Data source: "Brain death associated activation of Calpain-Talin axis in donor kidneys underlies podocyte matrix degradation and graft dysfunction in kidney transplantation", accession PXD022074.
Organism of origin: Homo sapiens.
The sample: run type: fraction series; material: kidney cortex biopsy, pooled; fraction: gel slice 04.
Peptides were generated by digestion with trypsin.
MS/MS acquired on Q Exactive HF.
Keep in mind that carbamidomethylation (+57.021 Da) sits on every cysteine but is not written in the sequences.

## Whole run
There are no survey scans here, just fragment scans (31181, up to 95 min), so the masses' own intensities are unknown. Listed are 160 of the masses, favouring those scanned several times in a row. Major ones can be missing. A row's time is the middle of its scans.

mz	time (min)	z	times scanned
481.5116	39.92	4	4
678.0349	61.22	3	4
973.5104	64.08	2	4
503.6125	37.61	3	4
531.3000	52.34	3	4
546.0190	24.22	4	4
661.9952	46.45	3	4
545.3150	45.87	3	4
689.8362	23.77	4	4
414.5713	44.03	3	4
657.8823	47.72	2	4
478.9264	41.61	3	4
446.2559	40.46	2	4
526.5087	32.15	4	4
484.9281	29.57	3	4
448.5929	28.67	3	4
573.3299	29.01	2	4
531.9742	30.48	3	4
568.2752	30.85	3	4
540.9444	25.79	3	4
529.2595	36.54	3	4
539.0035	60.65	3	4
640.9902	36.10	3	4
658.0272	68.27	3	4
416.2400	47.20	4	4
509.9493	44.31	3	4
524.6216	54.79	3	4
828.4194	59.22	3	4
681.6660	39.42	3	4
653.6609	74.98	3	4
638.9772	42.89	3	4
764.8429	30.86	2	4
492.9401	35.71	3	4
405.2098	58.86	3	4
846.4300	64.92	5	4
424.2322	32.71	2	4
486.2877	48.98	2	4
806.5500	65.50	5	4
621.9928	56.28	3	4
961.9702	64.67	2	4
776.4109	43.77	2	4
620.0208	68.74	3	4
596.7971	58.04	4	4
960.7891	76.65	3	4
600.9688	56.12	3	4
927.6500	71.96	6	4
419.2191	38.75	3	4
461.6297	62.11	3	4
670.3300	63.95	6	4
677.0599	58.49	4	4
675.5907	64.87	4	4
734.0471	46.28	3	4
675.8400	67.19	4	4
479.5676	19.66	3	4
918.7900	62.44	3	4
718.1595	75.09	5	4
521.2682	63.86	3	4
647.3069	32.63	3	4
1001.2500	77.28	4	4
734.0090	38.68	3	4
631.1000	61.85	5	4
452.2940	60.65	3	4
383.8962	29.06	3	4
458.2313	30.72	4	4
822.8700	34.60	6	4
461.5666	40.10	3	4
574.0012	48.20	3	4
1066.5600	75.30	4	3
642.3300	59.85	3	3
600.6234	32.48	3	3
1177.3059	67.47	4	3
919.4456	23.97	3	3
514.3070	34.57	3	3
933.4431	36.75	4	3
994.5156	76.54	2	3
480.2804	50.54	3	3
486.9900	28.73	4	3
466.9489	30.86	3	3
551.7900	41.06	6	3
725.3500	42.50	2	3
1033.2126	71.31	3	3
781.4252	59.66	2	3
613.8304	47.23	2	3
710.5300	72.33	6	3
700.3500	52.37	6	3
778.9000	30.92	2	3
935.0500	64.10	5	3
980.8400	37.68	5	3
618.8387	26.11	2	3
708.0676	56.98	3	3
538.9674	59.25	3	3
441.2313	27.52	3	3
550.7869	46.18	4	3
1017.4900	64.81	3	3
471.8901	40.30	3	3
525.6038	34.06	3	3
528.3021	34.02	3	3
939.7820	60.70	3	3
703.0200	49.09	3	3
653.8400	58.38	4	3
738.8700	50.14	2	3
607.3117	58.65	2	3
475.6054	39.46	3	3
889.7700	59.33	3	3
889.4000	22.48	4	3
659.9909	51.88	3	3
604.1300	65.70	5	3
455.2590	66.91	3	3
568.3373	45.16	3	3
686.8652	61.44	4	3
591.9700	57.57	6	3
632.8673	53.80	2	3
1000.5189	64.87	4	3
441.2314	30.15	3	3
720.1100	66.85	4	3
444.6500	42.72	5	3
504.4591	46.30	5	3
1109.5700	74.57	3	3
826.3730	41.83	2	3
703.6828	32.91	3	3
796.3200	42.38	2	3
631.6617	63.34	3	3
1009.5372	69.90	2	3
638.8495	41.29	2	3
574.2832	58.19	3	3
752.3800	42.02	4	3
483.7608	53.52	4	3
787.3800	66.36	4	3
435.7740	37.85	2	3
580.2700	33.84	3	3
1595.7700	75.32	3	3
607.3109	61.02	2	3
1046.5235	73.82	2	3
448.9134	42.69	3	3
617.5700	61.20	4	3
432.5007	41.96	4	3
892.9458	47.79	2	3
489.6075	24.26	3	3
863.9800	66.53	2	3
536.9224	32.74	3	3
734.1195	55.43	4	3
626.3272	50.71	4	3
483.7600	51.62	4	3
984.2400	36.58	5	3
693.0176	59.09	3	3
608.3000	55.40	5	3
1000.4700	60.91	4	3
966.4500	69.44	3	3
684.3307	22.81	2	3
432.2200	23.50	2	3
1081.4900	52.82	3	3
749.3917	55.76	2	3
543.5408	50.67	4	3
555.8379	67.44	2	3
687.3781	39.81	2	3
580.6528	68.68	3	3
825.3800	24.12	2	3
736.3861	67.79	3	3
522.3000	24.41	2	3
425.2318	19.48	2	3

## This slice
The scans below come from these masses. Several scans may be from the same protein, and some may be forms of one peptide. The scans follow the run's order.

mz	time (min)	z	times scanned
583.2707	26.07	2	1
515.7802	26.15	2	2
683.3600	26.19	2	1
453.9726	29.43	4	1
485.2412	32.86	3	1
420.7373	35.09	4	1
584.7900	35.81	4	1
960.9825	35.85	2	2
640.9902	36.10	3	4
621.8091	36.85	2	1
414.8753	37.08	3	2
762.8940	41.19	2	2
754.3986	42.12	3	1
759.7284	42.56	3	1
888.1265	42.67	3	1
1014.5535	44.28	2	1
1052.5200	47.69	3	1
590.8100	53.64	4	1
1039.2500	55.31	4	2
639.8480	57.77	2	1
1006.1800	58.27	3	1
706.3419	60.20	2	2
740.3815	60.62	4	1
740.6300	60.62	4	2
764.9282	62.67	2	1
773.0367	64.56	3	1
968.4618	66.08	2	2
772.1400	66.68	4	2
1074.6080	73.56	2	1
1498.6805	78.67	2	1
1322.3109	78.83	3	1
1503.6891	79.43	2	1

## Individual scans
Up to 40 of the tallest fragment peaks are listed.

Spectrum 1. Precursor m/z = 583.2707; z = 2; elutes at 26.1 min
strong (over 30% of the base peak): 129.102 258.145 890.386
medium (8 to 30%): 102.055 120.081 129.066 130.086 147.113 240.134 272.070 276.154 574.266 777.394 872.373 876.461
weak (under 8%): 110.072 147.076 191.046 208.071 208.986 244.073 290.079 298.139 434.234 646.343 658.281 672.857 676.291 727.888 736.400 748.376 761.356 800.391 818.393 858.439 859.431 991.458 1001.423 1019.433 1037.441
Fragment assignments:
* 147.11 = y1
* 276.15 = y2
* 777.39 = y6
* 876.46 = y7
* 290.08 = b2
* 676.29 = b5
* 890.39 = b7
* 1019.43 = b8
* 129.10 = y1-H2O
* 130.09 = y1-NH3
* 258.15 = y2-H2O
* 858.44 = y7-H2O
* 859.43 = y7-NH3
* 272.07 = b2-H2O
* 658.28 = b5-H2O
* 872.37 = b7-H2O
* 1001.42 = b8-H2O
* 102.06 = a1
* 574.27 = parent-H2O^2
Call: ECVMRVDEK, probability 99%

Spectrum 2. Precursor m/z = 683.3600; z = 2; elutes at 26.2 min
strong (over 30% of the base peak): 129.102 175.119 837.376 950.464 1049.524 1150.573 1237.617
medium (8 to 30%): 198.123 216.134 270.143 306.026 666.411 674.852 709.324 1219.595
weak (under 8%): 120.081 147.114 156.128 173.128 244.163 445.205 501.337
Fragment assignments:
* 175.12 = y1
* 709.32 = y5
* 837.38 = y6
* 950.46 = y7
* 1049.52 = y8
* 1150.57 = y9
* 1237.62 = y10
* 216.13 = b2
* 1219.60 = y10-H2O
* 198.12 = b2-H2O
* 674.85 = parent-NH3^2
Call: KSTVLQQQYN[Deamidated]R, probability 85%; or KSTVLQQ[Deamidated]QYNR, probability 5%; or KSTVLQQQ[Deamidated]YNR, probability 5%

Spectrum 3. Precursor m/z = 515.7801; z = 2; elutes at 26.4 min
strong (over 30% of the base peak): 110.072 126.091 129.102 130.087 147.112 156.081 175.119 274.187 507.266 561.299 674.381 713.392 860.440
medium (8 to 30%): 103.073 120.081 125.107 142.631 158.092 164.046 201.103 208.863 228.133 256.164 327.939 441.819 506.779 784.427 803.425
Fragment assignments:
* 147.11 = y1
* 803.43 = y7
* 860.44 = y8
* 228.13 = b3
* 129.10 = y1-H2O
* 130.09 = y1-NH3
* 506.78 = parent-H2O^2
* 507.27 = parent-NH3^2
Call: GLGKNEDGIK, probability 80%

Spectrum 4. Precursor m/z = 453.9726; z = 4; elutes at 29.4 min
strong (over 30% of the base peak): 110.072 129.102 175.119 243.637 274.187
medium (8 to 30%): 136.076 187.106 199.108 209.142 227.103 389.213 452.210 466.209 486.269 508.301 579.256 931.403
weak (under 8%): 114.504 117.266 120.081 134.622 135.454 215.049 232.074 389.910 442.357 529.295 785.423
Fragment assignments:
* 175.12 = y1
* 274.19 = y2
* 389.21 = y3
* 486.27 = y4
* 243.64 = y4^2
* 785.42 = y7
* 232.07 = b2
* 931.40 = b8
* 466.21 = b8^2
* 579.26 = b10^2
* 199.11 = int. PE-CO
* 227.10 = int. PE
* 110.07 = imm H
* 136.08 = imm Y
Call: ACKEAAYHPEVAPDVR, probability 99%

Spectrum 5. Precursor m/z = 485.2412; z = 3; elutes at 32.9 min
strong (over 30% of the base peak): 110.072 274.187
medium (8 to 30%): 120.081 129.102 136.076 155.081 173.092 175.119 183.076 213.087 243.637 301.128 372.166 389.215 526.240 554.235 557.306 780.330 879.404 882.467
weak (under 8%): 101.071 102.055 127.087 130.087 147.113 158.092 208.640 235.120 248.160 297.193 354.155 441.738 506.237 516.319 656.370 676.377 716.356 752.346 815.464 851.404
Against scan 4, the neutral mass is about 359.16 Da lighter. Recurring here: scan 4's y1, y2, y3 and y4^2.
Fragment assignments:
* 175.12 = y1
* 274.19 = y2
* 389.22 = y3
* 243.64 = y4^2
* 557.31 = y5
* 656.37 = y6
* 882.47 = y8
* 441.74 = y8^2
* 158.09 = y1-NH3
* 183.08 = b2-H2O
* 554.24 = b5-H2O
* 780.33 = b7-H2O
* 879.40 = b8-H2O
* 102.06 = a1
* 173.09 = a2
* 213.09 = int. PD
* 235.12 = int. HP
* 301.13 = int. YH
* 372.17 = int. AYH
* 110.07 = imm H
* 136.08 = imm Y
Call: EAAYHPEVAPDVR, probability 99%

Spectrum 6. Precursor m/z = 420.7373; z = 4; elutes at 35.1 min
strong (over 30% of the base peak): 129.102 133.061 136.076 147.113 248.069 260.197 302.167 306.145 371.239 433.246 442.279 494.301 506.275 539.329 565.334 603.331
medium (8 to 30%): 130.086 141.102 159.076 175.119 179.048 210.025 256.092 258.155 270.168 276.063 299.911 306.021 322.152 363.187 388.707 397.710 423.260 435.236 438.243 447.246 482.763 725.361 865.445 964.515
Fragment assignments:
* 175.12 = y1
* 322.15 = y2
* 435.24 = y3
* 506.28 = y4
* 603.33 = y5
* 302.17 = y5^2
* 397.71 = b8^2
* 447.25 = b9^2
* 964.52 = b10
* 482.76 = b10^2
* 258.16 = y2-CH4SO
* 371.24 = y3-CH4SO
* 442.28 = y4-CH4SO
* 539.33 = y5-CH4SO
* 270.17 = y5-CH4SO^2
* 388.71 = b8-H2O^2
* 438.24 = b9-H2O^2
* 129.10 = a2
Call: VGKVEHGSVALPAIM[Oxidation]R, probability 99%

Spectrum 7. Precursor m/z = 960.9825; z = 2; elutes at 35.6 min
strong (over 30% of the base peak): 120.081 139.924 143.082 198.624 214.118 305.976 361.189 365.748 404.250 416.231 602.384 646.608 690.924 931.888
Fragment assignments:
* 404.25 = y3
* 602.38 = y5
* 143.08 = b2
* 214.12 = b3
* 361.19 = b4
* 120.08 = imm F
Call: AAAFEEQENETVVVKEK, probability 90%

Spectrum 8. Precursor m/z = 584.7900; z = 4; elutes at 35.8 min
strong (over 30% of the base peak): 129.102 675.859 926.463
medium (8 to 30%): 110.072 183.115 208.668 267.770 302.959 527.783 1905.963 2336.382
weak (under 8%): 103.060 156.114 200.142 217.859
Fragment assignments: none
Call: no reliable match

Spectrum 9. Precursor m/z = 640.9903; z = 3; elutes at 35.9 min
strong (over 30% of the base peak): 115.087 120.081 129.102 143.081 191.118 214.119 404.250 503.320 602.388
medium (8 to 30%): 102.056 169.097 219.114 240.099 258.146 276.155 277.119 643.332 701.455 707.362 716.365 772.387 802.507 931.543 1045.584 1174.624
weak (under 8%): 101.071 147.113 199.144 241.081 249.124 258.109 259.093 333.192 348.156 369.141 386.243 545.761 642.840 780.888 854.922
Same neutral mass as scan 7, in a different charge state and at about the same time. The peaks in common include scan 7's b2, b3, y3 and y5.
Fragment assignments:
* 147.11 = y1
* 276.16 = y2
* 404.25 = y3
* 503.32 = y4
* 602.39 = y5
* 701.46 = y6
* 802.51 = y7
* 931.54 = y8
* 1045.58 = y9
* 1174.62 = y10
* 716.37 = y12^2
* 780.89 = y13^2
* 143.08 = b2
* 214.12 = b3
* 129.10 = y1-H2O
* 258.15 = y2-H2O
* 386.24 = y3-H2O
* 642.84 = y11-H2O^2
* 643.33 = y11-NH3^2
* 707.36 = y12-H2O^2
* 772.39 = y13-NH3^2
* 115.09 = a2
* 191.12 = int. AF-CO
* 199.14 = int. VV
* 219.11 = int. AF
* 240.10 = int. EQ-H2O
* 241.08 = int. EE-H2O
* 249.12 = int. FE-CO
* 258.11 = int. EQ
* 259.09 = int. EE
* 277.12 = int. FE
* 348.16 = int. AFE
* 101.07 = imm Q
* 102.06 = imm E
* 120.08 = imm F
Call: AAAFEEQENETVVVKEK, probability 99%

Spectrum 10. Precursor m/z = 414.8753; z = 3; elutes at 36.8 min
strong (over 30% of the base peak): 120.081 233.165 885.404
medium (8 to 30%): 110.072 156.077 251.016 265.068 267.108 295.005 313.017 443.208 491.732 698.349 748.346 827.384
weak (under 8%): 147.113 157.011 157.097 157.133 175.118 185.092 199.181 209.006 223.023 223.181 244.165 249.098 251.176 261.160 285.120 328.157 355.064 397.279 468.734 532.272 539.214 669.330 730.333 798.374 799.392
Fragment assignments:
* 156.08 = y1
* 285.12 = y2
* 669.33 = y5
* 798.37 = y6
* 885.40 = y7
* 443.21 = y7^2
* 491.73 = y8^2
* 328.16 = y8^3
* 261.16 = b2
* 267.11 = y2-H2O
* 233.17 = a2
* 157.10 = int. PS-CO
* 185.09 = int. PS
* 698.35 = int. PSELRD
* 110.07 = imm H
* 120.08 = imm F
Call: FLPSELRDEH, probability 99%

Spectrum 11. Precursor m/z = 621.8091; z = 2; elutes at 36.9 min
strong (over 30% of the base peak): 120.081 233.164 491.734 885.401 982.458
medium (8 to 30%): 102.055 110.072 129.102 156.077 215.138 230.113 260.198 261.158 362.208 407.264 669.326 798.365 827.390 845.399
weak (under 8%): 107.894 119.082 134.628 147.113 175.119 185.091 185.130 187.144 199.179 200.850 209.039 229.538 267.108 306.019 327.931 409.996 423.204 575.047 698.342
The same neutral mass as scan 10, at another charge and at about the same time. Recurring here: scan 10's b2, y1, y5, y6, y7 and y8^2.
Fragment assignments:
* 156.08 = y1
* 669.33 = y5
* 798.37 = y6
* 885.40 = y7
* 982.46 = y8
* 491.73 = y8^2
* 261.16 = b2
* 267.11 = y2-H2O
* 233.16 = a2
* 185.09 = int. PS
* 698.34 = int. PSELRD
* 102.06 = imm E
* 110.07 = imm H
* 120.08 = imm F
Call: FLPSELRDEH, probability 99%

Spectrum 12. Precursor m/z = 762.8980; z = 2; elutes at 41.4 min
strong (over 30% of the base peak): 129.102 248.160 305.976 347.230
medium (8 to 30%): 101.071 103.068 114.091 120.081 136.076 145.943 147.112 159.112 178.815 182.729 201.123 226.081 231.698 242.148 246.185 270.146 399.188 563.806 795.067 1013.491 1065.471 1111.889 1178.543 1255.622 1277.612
Fragment assignments:
* 147.11 = y1
* 248.16 = y2
* 347.23 = y3
* 563.81 = y11^2
* 1255.62 = y12
* 270.15 = b2
* 399.19 = b3
* 1065.47 = b10
* 1178.54 = b11
* 1277.61 = b12
* 129.10 = y1-H2O
* 114.09 = a1
* 242.15 = a2
* 201.12 = int. VT
* 101.07 = imm Q
Call: [Acetyl]-VQELGHGCAALVTK, probability 35%

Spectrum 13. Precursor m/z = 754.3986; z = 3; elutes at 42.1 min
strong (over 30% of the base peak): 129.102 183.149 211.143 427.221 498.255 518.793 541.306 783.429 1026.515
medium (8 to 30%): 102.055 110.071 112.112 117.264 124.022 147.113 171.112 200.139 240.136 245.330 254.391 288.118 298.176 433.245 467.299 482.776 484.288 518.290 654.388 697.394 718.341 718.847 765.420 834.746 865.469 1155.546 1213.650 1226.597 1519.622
Fragment assignments:
* 147.11 = y1
* 484.29 = y4
* 541.31 = y5
* 654.39 = y6
* 783.43 = y7
* 1026.52 = y9
* 1155.55 = y10
* 1226.60 = y11
* 211.14 = b2
* 298.18 = b3
* 427.22 = b4
* 498.26 = b5
* 865.47 = b9
* 433.25 = b9^2
* 482.78 = b10^2
* 518.29 = b11^2
* 129.10 = y1-H2O
* 765.42 = y7-H2O
* 112.11 = a1
* 183.15 = a2
* 171.11 = int. AV
* 200.14 = int. AK
* 240.14 = int. PAA
* 288.12 = int. ASE
* 102.06 = imm E
* 110.07 = imm H
Call: [Delta:H(2)C(2)]-LASEAKPAAVAAENEEIGSHIK, probability 90%

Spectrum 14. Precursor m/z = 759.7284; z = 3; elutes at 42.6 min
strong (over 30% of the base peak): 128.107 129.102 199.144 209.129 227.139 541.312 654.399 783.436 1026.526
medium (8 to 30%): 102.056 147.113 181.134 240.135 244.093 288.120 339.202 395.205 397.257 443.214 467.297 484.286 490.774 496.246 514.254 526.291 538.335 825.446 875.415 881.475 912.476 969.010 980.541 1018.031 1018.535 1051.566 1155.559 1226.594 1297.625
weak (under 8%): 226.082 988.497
Against scan 13, this peptide measures about 15.99 Da heavier. Shared peaks include that scan's y1, y4, y5, y6, y7, y9, y10 and y11. Shifted by that mass, divided by the ion's charge: scan 13's b2 to 227.14, b4 to 443.21, b5 to 514.25, b9 to 881.48, b10^2 to 490.77.
Fragment assignments:
* 147.11 = y1
* 397.26 = y3
* 484.29 = y4
* 541.31 = y5
* 654.40 = y6
* 783.44 = y7
* 912.48 = y8
* 1026.53 = y9
* 1155.56 = y10
* 1226.59 = y11
* 1297.63 = y12
* 227.14 = b2
* 443.21 = b4
* 514.25 = b5
* 881.48 = b9
* 980.54 = b10
* 490.77 = b10^2
* 1051.57 = b11
* 526.29 = b11^2
* 129.10 = y1-H2O
* 209.13 = b2-H2O
* 496.25 = b5-H2O
* 128.11 = a1
* 199.14 = a2
* 226.08 = int. EN-H2O
* 240.14 = int. PAA
* 244.09 = int. EN
* 288.12 = int. ASE
* 339.20 = int. PAAV
* 395.21 = int. IGSH
* 102.06 = imm E
Call: [Acetyl]-LASEAKPAAVAAENEEIGSHIK, probability 80%

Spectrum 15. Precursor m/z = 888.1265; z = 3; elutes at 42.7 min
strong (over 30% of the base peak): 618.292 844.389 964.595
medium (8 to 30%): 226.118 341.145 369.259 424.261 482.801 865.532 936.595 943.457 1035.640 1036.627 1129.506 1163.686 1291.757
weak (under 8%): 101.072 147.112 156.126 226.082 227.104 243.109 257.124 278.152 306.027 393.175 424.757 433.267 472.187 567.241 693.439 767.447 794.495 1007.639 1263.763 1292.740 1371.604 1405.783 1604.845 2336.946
Fragment assignments:
* 147.11 = y1
* 278.15 = y2
* 393.18 = y3
* 618.29 = y5
* 844.39 = y7
* 943.46 = y8
* 1129.51 = y10
* 1371.60 = y12
* 369.26 = b3
* 693.44 = b6
* 794.50 = b7
* 865.53 = b8
* 433.27 = b8^2
* 964.60 = b9
* 482.80 = b9^2
* 1035.64 = b10
* 1163.69 = b11
* 1291.76 = b12
* 1405.78 = b13
* 424.26 = b8-H2O^2
* 424.76 = b8-NH3^2
* 936.60 = a9
* 1007.64 = a10
* 226.12 = int. PQ
* 227.10 = int. PE
* 243.11 = int. QN
* 257.12 = int. QQ
* 341.15 = int. PQD
* 472.19 = int. PQDM
* 567.24 = int. PEPQD
* 101.07 = imm Q
Call: VLRPQVTAVAQQNQGEVPEPQDMK, probability 99%

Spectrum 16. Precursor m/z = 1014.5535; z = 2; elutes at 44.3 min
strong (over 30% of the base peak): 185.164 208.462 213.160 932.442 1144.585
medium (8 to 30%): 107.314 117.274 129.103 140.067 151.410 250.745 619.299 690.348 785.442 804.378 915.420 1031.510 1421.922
Fragment assignments:
* 619.30 = y6
* 690.35 = y7
* 804.38 = y8
* 932.44 = y9
* 1031.51 = y10
* 1144.59 = y11
* 213.16 = b2
* 785.44 = b7
* 129.10 = y1-H2O
* 915.42 = y9-NH3
* 185.16 = a2
Call: VLVEDTKVLVQNAAGSQEK, probability 90%

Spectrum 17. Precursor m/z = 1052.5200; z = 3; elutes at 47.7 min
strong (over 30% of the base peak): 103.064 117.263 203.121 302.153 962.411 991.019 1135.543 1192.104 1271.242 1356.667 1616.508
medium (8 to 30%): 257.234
Fragment assignments:
* 991.02 = y20^2
* 1135.54 = y22^2
* 1192.10 = y23^2
* 1356.67 = y26^2
* 302.15 = b3
* 203.12 = a2
Call: MVAAATNNLCEAANAAVQGHASQEKLISSAK, probability 60%

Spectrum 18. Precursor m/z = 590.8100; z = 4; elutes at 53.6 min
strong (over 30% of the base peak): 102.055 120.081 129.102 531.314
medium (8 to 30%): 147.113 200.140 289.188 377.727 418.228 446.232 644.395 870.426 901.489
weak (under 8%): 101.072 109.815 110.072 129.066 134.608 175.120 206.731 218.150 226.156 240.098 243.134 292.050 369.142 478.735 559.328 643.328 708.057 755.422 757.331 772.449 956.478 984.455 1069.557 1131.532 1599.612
Fragment assignments:
* 147.11 = y1
* 218.15 = y2
* 289.19 = y3
* 418.23 = y4
* 531.31 = y5
* 644.40 = y6
* 772.45 = y7
* 901.49 = y8
* 200.14 = b2
* 956.48 = b9
* 478.74 = b9^2
* 1069.56 = b10
* 129.10 = y1-H2O
* 755.42 = y7-NH3
* 377.73 = y7-H2O^2
* 226.16 = int. KP
* 243.13 = int. LE
* 101.07 = imm Q
* 102.06 = imm E
* 120.08 = imm F
Call: AKPKEADESLNFEEQILEAAK, probability 90%

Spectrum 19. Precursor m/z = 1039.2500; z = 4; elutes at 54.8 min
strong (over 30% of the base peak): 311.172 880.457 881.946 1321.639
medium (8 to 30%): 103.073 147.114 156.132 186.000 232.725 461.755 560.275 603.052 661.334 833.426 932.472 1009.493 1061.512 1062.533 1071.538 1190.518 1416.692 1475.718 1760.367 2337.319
Fragment assignments: none
Call: unidentified

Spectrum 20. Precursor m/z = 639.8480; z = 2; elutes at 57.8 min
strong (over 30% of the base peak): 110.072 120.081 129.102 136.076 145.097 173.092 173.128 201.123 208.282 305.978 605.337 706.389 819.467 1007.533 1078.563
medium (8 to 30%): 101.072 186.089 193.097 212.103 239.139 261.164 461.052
Fragment assignments:
* 605.34 = y5
* 706.39 = y6
* 819.47 = y7
* 1007.53 = y9
* 1078.56 = y10
* 201.12 = b2
* 173.13 = a2
* 136.08 = imm Y
Call: SLAGMLTPYVAR, probability 90%

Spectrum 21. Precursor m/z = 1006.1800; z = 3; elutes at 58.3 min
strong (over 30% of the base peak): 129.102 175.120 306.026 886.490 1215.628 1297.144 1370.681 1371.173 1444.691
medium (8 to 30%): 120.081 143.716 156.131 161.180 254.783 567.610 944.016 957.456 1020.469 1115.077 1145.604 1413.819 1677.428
Fragment assignments:
* 175.12 = y1
* 1413.82 = y12
* 886.49 = y15^2
* 944.02 = y16^2
* 1215.63 = y21^2
* 1297.14 = y22^2
* 1370.68 = y23^2
* 120.08 = imm F
* 1371.17 = y23^2 isotope
Call: KFFYSDQNVDSRDPVQLNLLYVQAR via the M+1 peak, probability 35%; or KFFYSDQN[Deamidated]VDSRDPVQLNLLYVQAR, probability 35%; or KFFYSDQ[Deamidated]NVDSRDPVQLNLLYVQAR, probability 15%

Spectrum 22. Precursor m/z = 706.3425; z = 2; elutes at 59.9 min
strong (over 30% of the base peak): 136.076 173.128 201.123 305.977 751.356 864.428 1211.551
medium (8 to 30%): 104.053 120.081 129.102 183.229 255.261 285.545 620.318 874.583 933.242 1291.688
Fragment assignments:
* 620.32 = y5
* 751.36 = y6
* 1211.55 = y10
* 201.12 = b2
* 173.13 = a2
* 104.05 = imm M
Call: TVTDMLMTICAR, probability 90%

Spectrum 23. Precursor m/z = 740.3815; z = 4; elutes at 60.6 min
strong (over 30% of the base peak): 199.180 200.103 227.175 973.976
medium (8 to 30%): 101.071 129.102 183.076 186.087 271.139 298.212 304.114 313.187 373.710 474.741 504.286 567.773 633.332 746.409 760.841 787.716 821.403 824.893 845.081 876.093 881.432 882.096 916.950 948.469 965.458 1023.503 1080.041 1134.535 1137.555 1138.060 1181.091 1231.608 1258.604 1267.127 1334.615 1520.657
Fragment assignments:
* 504.29 = y4
* 633.33 = y5
* 746.41 = y6
* 373.71 = y6^2
* 948.47 = y8
* 474.74 = y8^2
* 1134.54 = y10
* 567.77 = y10^2
* 1334.62 = y12
* 1520.66 = y14
* 760.84 = y14^2
* 824.89 = y15^2
* 881.43 = y16^2
* 916.95 = y17^2
* 973.98 = y18^2
* 1023.50 = y19^2
* 1080.04 = y20^2
* 1137.56 = y21^2
* 1181.09 = y22^2
* 787.72 = y22^3
* 1231.61 = y23^2
* 821.40 = y23^3
* 1267.13 = y24^2
* 845.08 = y24^3
* 227.18 = b2
* 298.21 = b3
* 129.10 = y1-H2O
* 965.46 = y18-NH3^2
* 1258.60 = y24-NH3^2
* 199.18 = a2
* 186.09 = int. NA
* 200.10 = int. AQ
* 271.14 = int. AQA
* 304.11 = int. TSD
* 313.19 = int. LAQ
* 101.07 = imm Q
* 1138.06 = y21^2 isotope
Call: ILAQATSDLVNAIKADAEGESDLENSRK, probability 99%

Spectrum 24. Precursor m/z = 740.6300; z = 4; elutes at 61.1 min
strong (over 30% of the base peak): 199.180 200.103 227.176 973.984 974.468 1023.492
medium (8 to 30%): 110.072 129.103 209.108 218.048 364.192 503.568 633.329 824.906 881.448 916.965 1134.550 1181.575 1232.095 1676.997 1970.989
Compared with scan 23, this peptide measures about 0.99 Da heavier. Recurring here: that scan's b2, y5, y10, y15^2, y16^2 and y17^2. Moved by the same mass, divided by the ion's charge: scan 23's y18^2 to 974.47, y22^2 to 1181.58, y23^2 to 1232.10.
Fragment assignments:
* 633.33 = y5
* 1134.55 = y10
* 824.91 = y15^2
* 881.45 = y16^2
* 916.97 = y17^2
* 974.47 = y18^2
* 1181.58 = y22^2
* 1232.10 = y23^2
* 227.18 = b2
* 129.10 = y1-H2O
* 199.18 = a2
* 200.10 = int. AQ
Call: ILAQATSDLVN[Deamidated]AIKADAEGESDLENSRK, probability 80%

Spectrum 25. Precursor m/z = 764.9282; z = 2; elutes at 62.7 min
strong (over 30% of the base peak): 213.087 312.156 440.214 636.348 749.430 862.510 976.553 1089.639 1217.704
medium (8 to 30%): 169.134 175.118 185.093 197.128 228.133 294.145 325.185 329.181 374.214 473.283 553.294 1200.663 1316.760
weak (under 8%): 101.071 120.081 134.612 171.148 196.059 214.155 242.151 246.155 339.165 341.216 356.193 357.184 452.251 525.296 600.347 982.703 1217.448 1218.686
Fragment assignments:
* 175.12 = y1
* 246.16 = y2
* 374.21 = y3
* 473.28 = y4
* 636.35 = y5
* 749.43 = y6
* 862.51 = y7
* 976.55 = y8
* 1089.64 = y9
* 1217.70 = y10
* 1316.76 = y11
* 213.09 = b2
* 312.16 = b3
* 440.21 = b4
* 553.29 = b5
* 357.18 = y3-NH3
* 1200.66 = y10-NH3
* 294.15 = b3-H2O
* 185.09 = a2
* 169.13 = int. PV-CO
* 197.13 = int. PV
* 214.16 = int. QL-CO
* 228.13 = int. VQ
* 242.15 = int. QL
* 325.19 = int. PVQ
* 341.22 = int. VQL
* 356.19 = int. QLN
* 101.07 = imm Q
Call: DPVQLNLLYVQAR, probability 99%

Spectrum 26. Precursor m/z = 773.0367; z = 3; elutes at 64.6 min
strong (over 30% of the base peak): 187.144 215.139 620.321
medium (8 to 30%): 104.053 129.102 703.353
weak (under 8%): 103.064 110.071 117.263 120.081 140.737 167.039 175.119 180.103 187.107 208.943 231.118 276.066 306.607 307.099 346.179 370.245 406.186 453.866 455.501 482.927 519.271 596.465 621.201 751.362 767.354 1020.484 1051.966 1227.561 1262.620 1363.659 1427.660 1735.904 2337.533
Fragment assignments:
* 175.12 = y1
* 406.19 = y3
* 519.27 = y4
* 620.32 = y5
* 751.36 = y6
* 1227.56 = y10
* 1427.66 = y12
* 215.14 = b2
* 346.18 = b3
* 1262.62 = y11-CH4SO
* 187.14 = a2
* 767.35 = parent-NH3^3
* 231.12 = int. MV
* 104.05 = imm M
Call: TIMVDDSKTVTDM[Oxidation]LMTICAR, probability 60%; or TIMVDDSKTVTDMLM[Oxidation]TICAR, probability 30%

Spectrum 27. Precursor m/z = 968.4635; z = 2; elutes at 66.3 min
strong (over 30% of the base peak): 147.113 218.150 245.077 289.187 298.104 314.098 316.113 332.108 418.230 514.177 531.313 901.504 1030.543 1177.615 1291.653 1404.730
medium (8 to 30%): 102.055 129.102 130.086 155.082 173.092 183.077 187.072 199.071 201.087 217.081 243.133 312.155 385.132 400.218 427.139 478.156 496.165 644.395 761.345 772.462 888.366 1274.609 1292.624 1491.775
Compared with scan 18, the neutral mass is about 424.30 Da lighter. The peaks in common include scan 18's y1, y2, y3, y4, y5, y6, y7 and y8.
Fragment assignments:
* 147.11 = y1
* 218.15 = y2
* 289.19 = y3
* 418.23 = y4
* 531.31 = y5
* 644.40 = y6
* 772.46 = y7
* 901.50 = y8
* 1030.54 = y9
* 1177.62 = y10
* 1291.65 = y11
* 1404.73 = y12
* 1491.78 = y13
* 201.09 = b2
* 316.11 = b3
* 129.10 = y1-H2O
* 130.09 = y1-NH3
* 400.22 = y4-H2O
* 183.08 = b2-H2O
* 298.10 = b3-H2O
* 514.18 = b5-H2O
* 888.37 = b8-H2O
* 102.06 = a1
* 173.09 = a2
* 187.07 = int. AD
* 199.07 = int. ES-H2O
* 217.08 = int. ES
* 243.13 = int. LE
* 245.08 = int. DE
* 314.10 = int. DES-H2O
* 332.11 = int. DES
Call: EADESLNFEEQILEAAK, probability 99%

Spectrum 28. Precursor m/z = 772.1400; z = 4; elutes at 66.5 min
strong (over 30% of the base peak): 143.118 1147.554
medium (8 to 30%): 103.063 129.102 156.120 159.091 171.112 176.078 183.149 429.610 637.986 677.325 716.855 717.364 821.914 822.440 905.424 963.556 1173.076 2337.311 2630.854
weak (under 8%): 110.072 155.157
Fragment assignments:
* 677.33 = y5
* 905.42 = y7
* 1147.55 = y9
* 716.86 = y11^2
* 821.91 = y13^2
* 1173.08 = y19^2
* 171.11 = b2
* 143.12 = a2
* 110.07 = imm H
* 159.09 = imm W
Call: AVDDLNLHSYSN[Deamidated]LPIWVNKLDMEIER, probability 30%; or AVDDLNLHSYSNLPIWVNKLDMEIER via the M+1 peak, probability 10%; or AVDDLNLHSYSNLPIWVN[Deamidated]KLDMEIER, probability 10%; or AVDDLN[Deamidated]LHSYSNLPIWVNKLDMEIER, probability 5%

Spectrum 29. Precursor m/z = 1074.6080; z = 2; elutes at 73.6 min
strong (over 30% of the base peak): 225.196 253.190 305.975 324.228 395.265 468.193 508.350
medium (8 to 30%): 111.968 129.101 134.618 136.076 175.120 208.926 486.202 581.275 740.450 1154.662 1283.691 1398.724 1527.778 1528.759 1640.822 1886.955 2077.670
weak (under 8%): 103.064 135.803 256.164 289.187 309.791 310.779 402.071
Fragment assignments:
* 289.19 = y3
* 1154.66 = y12
* 1398.72 = y14
* 1527.78 = y15
* 253.19 = b2
* 324.23 = b3
* 395.27 = b4
* 508.35 = b5
* 129.10 = y1-H2O
* 225.20 = a2
* 256.16 = int. LAA
Call: [Delta:H(2)C(2)]-LLAALLEDEGGSGRPLLQAAK, probability 40%

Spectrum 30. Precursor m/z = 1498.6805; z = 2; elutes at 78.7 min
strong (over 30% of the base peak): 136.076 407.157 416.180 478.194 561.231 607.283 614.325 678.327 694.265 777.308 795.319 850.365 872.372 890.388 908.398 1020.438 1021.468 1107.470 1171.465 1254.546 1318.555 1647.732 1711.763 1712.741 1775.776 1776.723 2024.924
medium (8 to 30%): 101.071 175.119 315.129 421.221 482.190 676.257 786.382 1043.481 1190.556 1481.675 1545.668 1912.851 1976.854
Fragment assignments:
* 175.12 = y1
* 421.22 = y3
* 607.28 = y5
* 678.33 = y6
* 850.37 = y8
* 1171.47 = y11
* 1318.56 = y12
* 1545.67 = y14
* 1775.78 = y16
* 407.16 = b3
* 478.19 = b4
* 694.27 = b6
* 795.32 = b7
* 908.40 = b8
* 1021.47 = b9
* 614.33 = y6-CH4SO
* 1020.44 = y10-CH4SO
* 1107.47 = y11-CH4SO
* 1254.55 = y12-CH4SO
* 1481.68 = y14-CH4SO
* 1711.76 = y16-CH4SO
* 561.23 = b5-H2O
* 676.26 = b6-H2O
* 777.31 = b7-H2O
* 890.39 = b8-H2O
* 315.13 = int. DQA
* 416.18 = int. DQAT
* 101.07 = imm Q
* 136.08 = imm Y
Call: YDQATDTILTVTENIFSSM[Oxidation]GDAGEM[Oxidation]VR, probability 99%

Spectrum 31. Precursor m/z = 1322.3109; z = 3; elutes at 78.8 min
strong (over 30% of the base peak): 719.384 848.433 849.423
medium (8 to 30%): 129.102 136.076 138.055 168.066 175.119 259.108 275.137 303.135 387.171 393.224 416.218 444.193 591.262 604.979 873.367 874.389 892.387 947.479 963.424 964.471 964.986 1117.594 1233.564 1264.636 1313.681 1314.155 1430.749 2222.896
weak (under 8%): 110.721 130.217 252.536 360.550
Fragment assignments:
* 175.12 = y1
* 393.22 = y3
* 719.38 = y6
* 848.43 = y7
* 947.48 = y8
* 1117.59 = y10
* 1430.75 = y13
* 964.47 = y18^2
* 387.17 = b3
* 444.19 = b4
* 591.26 = b5
* 892.39 = b8
* 963.42 = b9
* 1233.56 = b12
* 874.39 = b8-H2O
* 136.08 = imm Y
Call: [Acetyl]-ALCGFTEAAAQAAYLVGVSDPNSQAGQQGLVEPTQFAR, probability 40%

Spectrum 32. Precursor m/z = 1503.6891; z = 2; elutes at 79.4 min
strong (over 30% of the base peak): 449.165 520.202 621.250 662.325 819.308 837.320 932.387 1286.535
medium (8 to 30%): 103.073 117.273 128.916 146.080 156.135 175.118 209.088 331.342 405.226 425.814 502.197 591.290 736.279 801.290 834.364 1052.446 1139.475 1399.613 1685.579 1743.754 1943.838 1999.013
Fragment assignments:
* 175.12 = y1
* 405.23 = y3
* 591.29 = y5
* 662.33 = y6
* 1052.45 = y10
* 1139.48 = y11
* 1286.54 = y12
* 1399.61 = y13
* 1743.75 = y16
* 449.17 = b3
* 520.20 = b4
* 621.25 = b5
* 736.28 = b6
* 837.32 = b7
* 502.20 = b4-H2O
* 819.31 = b7-H2O
* 932.39 = b8-H2O
Call: [Acetyl]-YDQATDTILTVTENIFSSMGDAGEMVR, probability 90%

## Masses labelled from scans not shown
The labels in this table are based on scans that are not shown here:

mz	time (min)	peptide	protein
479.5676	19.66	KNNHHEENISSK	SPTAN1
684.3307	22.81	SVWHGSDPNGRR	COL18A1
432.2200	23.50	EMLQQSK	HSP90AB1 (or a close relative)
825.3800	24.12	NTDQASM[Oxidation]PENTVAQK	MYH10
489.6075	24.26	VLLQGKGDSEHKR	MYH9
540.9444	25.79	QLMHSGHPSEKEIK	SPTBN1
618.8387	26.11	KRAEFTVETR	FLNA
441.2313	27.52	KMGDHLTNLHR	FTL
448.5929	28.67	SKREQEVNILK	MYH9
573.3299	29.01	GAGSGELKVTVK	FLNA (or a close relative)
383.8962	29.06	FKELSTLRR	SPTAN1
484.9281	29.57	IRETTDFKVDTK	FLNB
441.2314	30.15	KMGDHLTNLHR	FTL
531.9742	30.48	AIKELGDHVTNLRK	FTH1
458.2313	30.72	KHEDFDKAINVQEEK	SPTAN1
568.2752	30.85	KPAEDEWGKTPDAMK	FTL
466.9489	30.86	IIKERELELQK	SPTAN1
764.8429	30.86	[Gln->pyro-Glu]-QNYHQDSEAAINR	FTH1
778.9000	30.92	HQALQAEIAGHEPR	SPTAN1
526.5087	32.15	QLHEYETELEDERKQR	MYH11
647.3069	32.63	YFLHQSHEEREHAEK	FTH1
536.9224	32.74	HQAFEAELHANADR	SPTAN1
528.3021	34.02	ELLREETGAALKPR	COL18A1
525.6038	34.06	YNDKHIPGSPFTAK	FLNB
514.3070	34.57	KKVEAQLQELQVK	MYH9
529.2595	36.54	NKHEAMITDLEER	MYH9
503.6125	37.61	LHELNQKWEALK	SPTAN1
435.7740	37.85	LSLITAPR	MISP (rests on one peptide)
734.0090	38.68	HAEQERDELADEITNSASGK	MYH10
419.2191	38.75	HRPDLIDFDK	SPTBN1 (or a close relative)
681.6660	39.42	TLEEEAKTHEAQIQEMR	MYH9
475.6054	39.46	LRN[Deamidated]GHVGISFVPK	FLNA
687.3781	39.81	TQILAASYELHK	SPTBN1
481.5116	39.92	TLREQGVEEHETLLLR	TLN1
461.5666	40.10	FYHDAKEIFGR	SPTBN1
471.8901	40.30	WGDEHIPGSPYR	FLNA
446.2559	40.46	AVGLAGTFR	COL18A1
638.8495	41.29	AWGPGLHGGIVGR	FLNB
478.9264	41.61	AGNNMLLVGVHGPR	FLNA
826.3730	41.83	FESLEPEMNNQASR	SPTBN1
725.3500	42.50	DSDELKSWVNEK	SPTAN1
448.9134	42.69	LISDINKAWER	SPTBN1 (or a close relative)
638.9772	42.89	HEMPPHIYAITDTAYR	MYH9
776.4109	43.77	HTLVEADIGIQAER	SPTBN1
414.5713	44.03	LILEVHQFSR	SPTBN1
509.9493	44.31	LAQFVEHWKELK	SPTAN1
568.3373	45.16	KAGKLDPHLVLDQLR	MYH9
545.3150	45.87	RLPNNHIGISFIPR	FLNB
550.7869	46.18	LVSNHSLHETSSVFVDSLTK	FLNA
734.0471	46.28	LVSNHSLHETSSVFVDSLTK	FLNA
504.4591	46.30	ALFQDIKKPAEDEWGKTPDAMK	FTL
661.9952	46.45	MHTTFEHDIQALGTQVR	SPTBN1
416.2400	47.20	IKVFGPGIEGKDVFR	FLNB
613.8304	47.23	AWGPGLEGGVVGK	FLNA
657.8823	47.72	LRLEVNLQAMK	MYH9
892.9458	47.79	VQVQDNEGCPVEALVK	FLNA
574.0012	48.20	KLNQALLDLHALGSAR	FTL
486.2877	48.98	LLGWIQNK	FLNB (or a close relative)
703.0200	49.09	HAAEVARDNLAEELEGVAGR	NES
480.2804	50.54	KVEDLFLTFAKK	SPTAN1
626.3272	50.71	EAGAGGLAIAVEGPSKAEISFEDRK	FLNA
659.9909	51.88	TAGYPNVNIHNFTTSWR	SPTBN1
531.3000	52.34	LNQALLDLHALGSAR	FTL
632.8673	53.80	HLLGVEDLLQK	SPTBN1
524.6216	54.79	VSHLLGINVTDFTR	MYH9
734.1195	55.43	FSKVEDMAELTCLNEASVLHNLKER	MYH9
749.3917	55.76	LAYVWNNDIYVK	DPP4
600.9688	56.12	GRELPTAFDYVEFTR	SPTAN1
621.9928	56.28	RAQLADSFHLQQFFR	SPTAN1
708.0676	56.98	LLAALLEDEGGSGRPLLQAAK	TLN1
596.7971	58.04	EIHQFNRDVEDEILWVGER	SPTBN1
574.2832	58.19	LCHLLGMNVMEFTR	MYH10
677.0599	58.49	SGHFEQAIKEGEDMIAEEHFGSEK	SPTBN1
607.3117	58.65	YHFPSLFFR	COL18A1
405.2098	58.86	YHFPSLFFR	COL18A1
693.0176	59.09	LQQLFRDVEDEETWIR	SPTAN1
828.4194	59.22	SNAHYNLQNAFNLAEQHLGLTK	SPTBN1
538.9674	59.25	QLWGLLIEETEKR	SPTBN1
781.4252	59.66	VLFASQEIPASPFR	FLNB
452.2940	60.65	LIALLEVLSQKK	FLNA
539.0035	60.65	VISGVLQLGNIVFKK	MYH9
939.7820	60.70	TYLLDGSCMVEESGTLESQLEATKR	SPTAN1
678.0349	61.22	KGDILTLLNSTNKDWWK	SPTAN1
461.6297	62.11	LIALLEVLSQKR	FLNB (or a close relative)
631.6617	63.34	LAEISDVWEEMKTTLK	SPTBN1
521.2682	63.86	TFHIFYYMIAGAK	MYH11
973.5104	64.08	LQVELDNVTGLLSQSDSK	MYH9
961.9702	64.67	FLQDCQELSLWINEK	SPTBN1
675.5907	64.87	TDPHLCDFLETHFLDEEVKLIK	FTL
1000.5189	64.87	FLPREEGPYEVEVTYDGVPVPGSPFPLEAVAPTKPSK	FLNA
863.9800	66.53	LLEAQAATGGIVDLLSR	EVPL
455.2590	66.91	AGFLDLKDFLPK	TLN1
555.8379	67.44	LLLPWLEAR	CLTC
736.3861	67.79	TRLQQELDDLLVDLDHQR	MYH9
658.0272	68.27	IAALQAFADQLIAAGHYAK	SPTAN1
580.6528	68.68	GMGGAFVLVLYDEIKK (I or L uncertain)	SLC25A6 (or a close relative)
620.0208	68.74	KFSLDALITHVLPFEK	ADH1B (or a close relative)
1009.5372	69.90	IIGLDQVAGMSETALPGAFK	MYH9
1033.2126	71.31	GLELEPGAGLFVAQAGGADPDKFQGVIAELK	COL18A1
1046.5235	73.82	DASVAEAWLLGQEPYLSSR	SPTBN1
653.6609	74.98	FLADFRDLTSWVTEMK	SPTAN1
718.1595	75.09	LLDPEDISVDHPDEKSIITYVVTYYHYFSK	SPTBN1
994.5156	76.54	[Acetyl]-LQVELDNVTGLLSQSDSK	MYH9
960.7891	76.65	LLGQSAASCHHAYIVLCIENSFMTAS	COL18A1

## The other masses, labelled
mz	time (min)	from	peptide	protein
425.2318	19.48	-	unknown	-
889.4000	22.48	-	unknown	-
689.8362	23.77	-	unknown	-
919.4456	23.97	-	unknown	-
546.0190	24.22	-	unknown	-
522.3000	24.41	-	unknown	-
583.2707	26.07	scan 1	ECVMRVDEK	TLN1
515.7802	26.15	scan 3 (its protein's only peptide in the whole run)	GLGKNEDGIK (uncertain)	HERVK_113 (or a close relative), if the peptide is right (rests on one peptide)
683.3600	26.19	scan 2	KSTVLQQQYN[Deamidated]R (site uncertain)	TLN1
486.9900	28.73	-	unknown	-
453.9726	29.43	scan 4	ACKEAAYHPEVAPDVR	TLN1
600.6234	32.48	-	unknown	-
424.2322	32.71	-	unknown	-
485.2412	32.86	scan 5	EAAYHPEVAPDVR	TLN1
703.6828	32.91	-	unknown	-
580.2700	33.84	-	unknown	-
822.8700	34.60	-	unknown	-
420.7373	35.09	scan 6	VGKVEHGSVALPAIM[Oxidation]R	TLN1
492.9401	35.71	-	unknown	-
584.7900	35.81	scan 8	unknown	-
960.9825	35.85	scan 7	AAAFEEQENETVVVKEK	TLN1
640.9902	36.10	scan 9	AAAFEEQENETVVVKEK	TLN1
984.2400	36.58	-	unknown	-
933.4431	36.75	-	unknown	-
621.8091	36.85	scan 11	FLPSELRDEH	TLN1
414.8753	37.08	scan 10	FLPSELRDEH	TLN1
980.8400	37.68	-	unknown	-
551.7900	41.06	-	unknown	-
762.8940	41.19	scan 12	[Acetyl]-VQELGHGCAALVTK (only a guess)	TLN1, if the peptide is right
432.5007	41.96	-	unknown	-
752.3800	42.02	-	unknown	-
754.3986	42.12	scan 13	[Delta:H(2)C(2)]-LASEAKPAAVAAENEEIGSHIK	TLN1
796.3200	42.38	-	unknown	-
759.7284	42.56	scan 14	[Acetyl]-LASEAKPAAVAAENEEIGSHIK (uncertain)	TLN1, if the peptide is right
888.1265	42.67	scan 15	VLRPQVTAVAQQNQGEVPEPQDMK	DYNC1H1
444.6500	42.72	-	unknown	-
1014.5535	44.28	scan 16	VLVEDTKVLVQNAAGSQEK	TLN1
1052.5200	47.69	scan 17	MVAAATNNLCEAANAAVQGHASQEKLISSAK (uncertain)	TLN1, if the peptide is right
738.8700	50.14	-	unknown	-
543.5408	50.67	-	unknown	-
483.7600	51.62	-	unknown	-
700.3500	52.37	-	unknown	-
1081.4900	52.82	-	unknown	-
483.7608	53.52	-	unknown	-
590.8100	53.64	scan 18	AKPKEADESLNFEEQILEAAK	TLN1
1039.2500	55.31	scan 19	unknown	-
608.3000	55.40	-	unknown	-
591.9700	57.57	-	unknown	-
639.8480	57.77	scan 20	SLAGMLTPYVAR	DNAJC13
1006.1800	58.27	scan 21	KFFYSDQNVDSRDPVQLNLLYVQAR via the M+1 peak (modification uncertain)	TLN1 (or a close relative)
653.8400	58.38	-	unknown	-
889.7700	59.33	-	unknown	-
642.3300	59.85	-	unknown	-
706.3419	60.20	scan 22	TVTDMLMTICAR	TLN1
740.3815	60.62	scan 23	ILAQATSDLVNAIKADAEGESDLENSRK	TLN1
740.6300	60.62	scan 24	ILAQATSDLVN[Deamidated]AIKADAEGESDLENSRK (uncertain)	TLN1, if the peptide is right
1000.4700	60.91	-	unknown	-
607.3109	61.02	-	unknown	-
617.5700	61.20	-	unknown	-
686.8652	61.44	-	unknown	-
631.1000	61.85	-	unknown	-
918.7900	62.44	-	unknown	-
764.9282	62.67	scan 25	DPVQLNLLYVQAR	TLN1 (or a close relative)
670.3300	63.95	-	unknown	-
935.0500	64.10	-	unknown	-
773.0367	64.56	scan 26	TIMVDDSKTVTDM[Oxidation]LMTICAR (site uncertain)	TLN1
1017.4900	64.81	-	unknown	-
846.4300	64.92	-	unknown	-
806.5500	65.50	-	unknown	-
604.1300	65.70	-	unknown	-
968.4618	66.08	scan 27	EADESLNFEEQILEAAK	TLN1
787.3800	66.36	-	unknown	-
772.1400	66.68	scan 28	AVDDLNLHSYSN[Deamidated]LPIWVNKLDMEIER (only a guess)	DYNC1H1, if the peptide is right
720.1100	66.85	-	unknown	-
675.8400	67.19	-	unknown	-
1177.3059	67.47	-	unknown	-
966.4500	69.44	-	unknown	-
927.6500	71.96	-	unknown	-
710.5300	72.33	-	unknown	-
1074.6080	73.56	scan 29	[Delta:H(2)C(2)]-LLAALLEDEGGSGRPLLQAAK (only a guess)	TLN1, if the peptide is right
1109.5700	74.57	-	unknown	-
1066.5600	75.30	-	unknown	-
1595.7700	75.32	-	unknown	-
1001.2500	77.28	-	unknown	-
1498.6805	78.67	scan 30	YDQATDTILTVTENIFSSM[Oxidation]GDAGEM[Oxidation]VR	TLN1
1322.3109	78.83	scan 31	[Acetyl]-ALCGFTEAAAQAAYLVGVSDPNSQAGQQGLVEPTQFAR (only a guess)	TLN1, if the peptide is right
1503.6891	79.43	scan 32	[Acetyl]-YDQATDTILTVTENIFSSMGDAGEMVR	TLN1

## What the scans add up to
- Scans 1, 2, 4, 5, 6, 7, 9, 10, 11, 13, 16, 18, 21, 22, 23, 25, 26, 27, 30 and 32: 17 peptides of Talin-1 (TLN1, Q9Y490). These scans cover residues 99-118, 196-220, 335-343, 428-454, 798-824, 828-855, 1896-1917, 2025-2043, 2218-2233, 2330-2350, 2477-2493 and 2532-2541 of its 2541 residues. 2 of the peptides could also come from a close relative. Scans 12, 14, 17, 24, 29 and 31 may belong here too.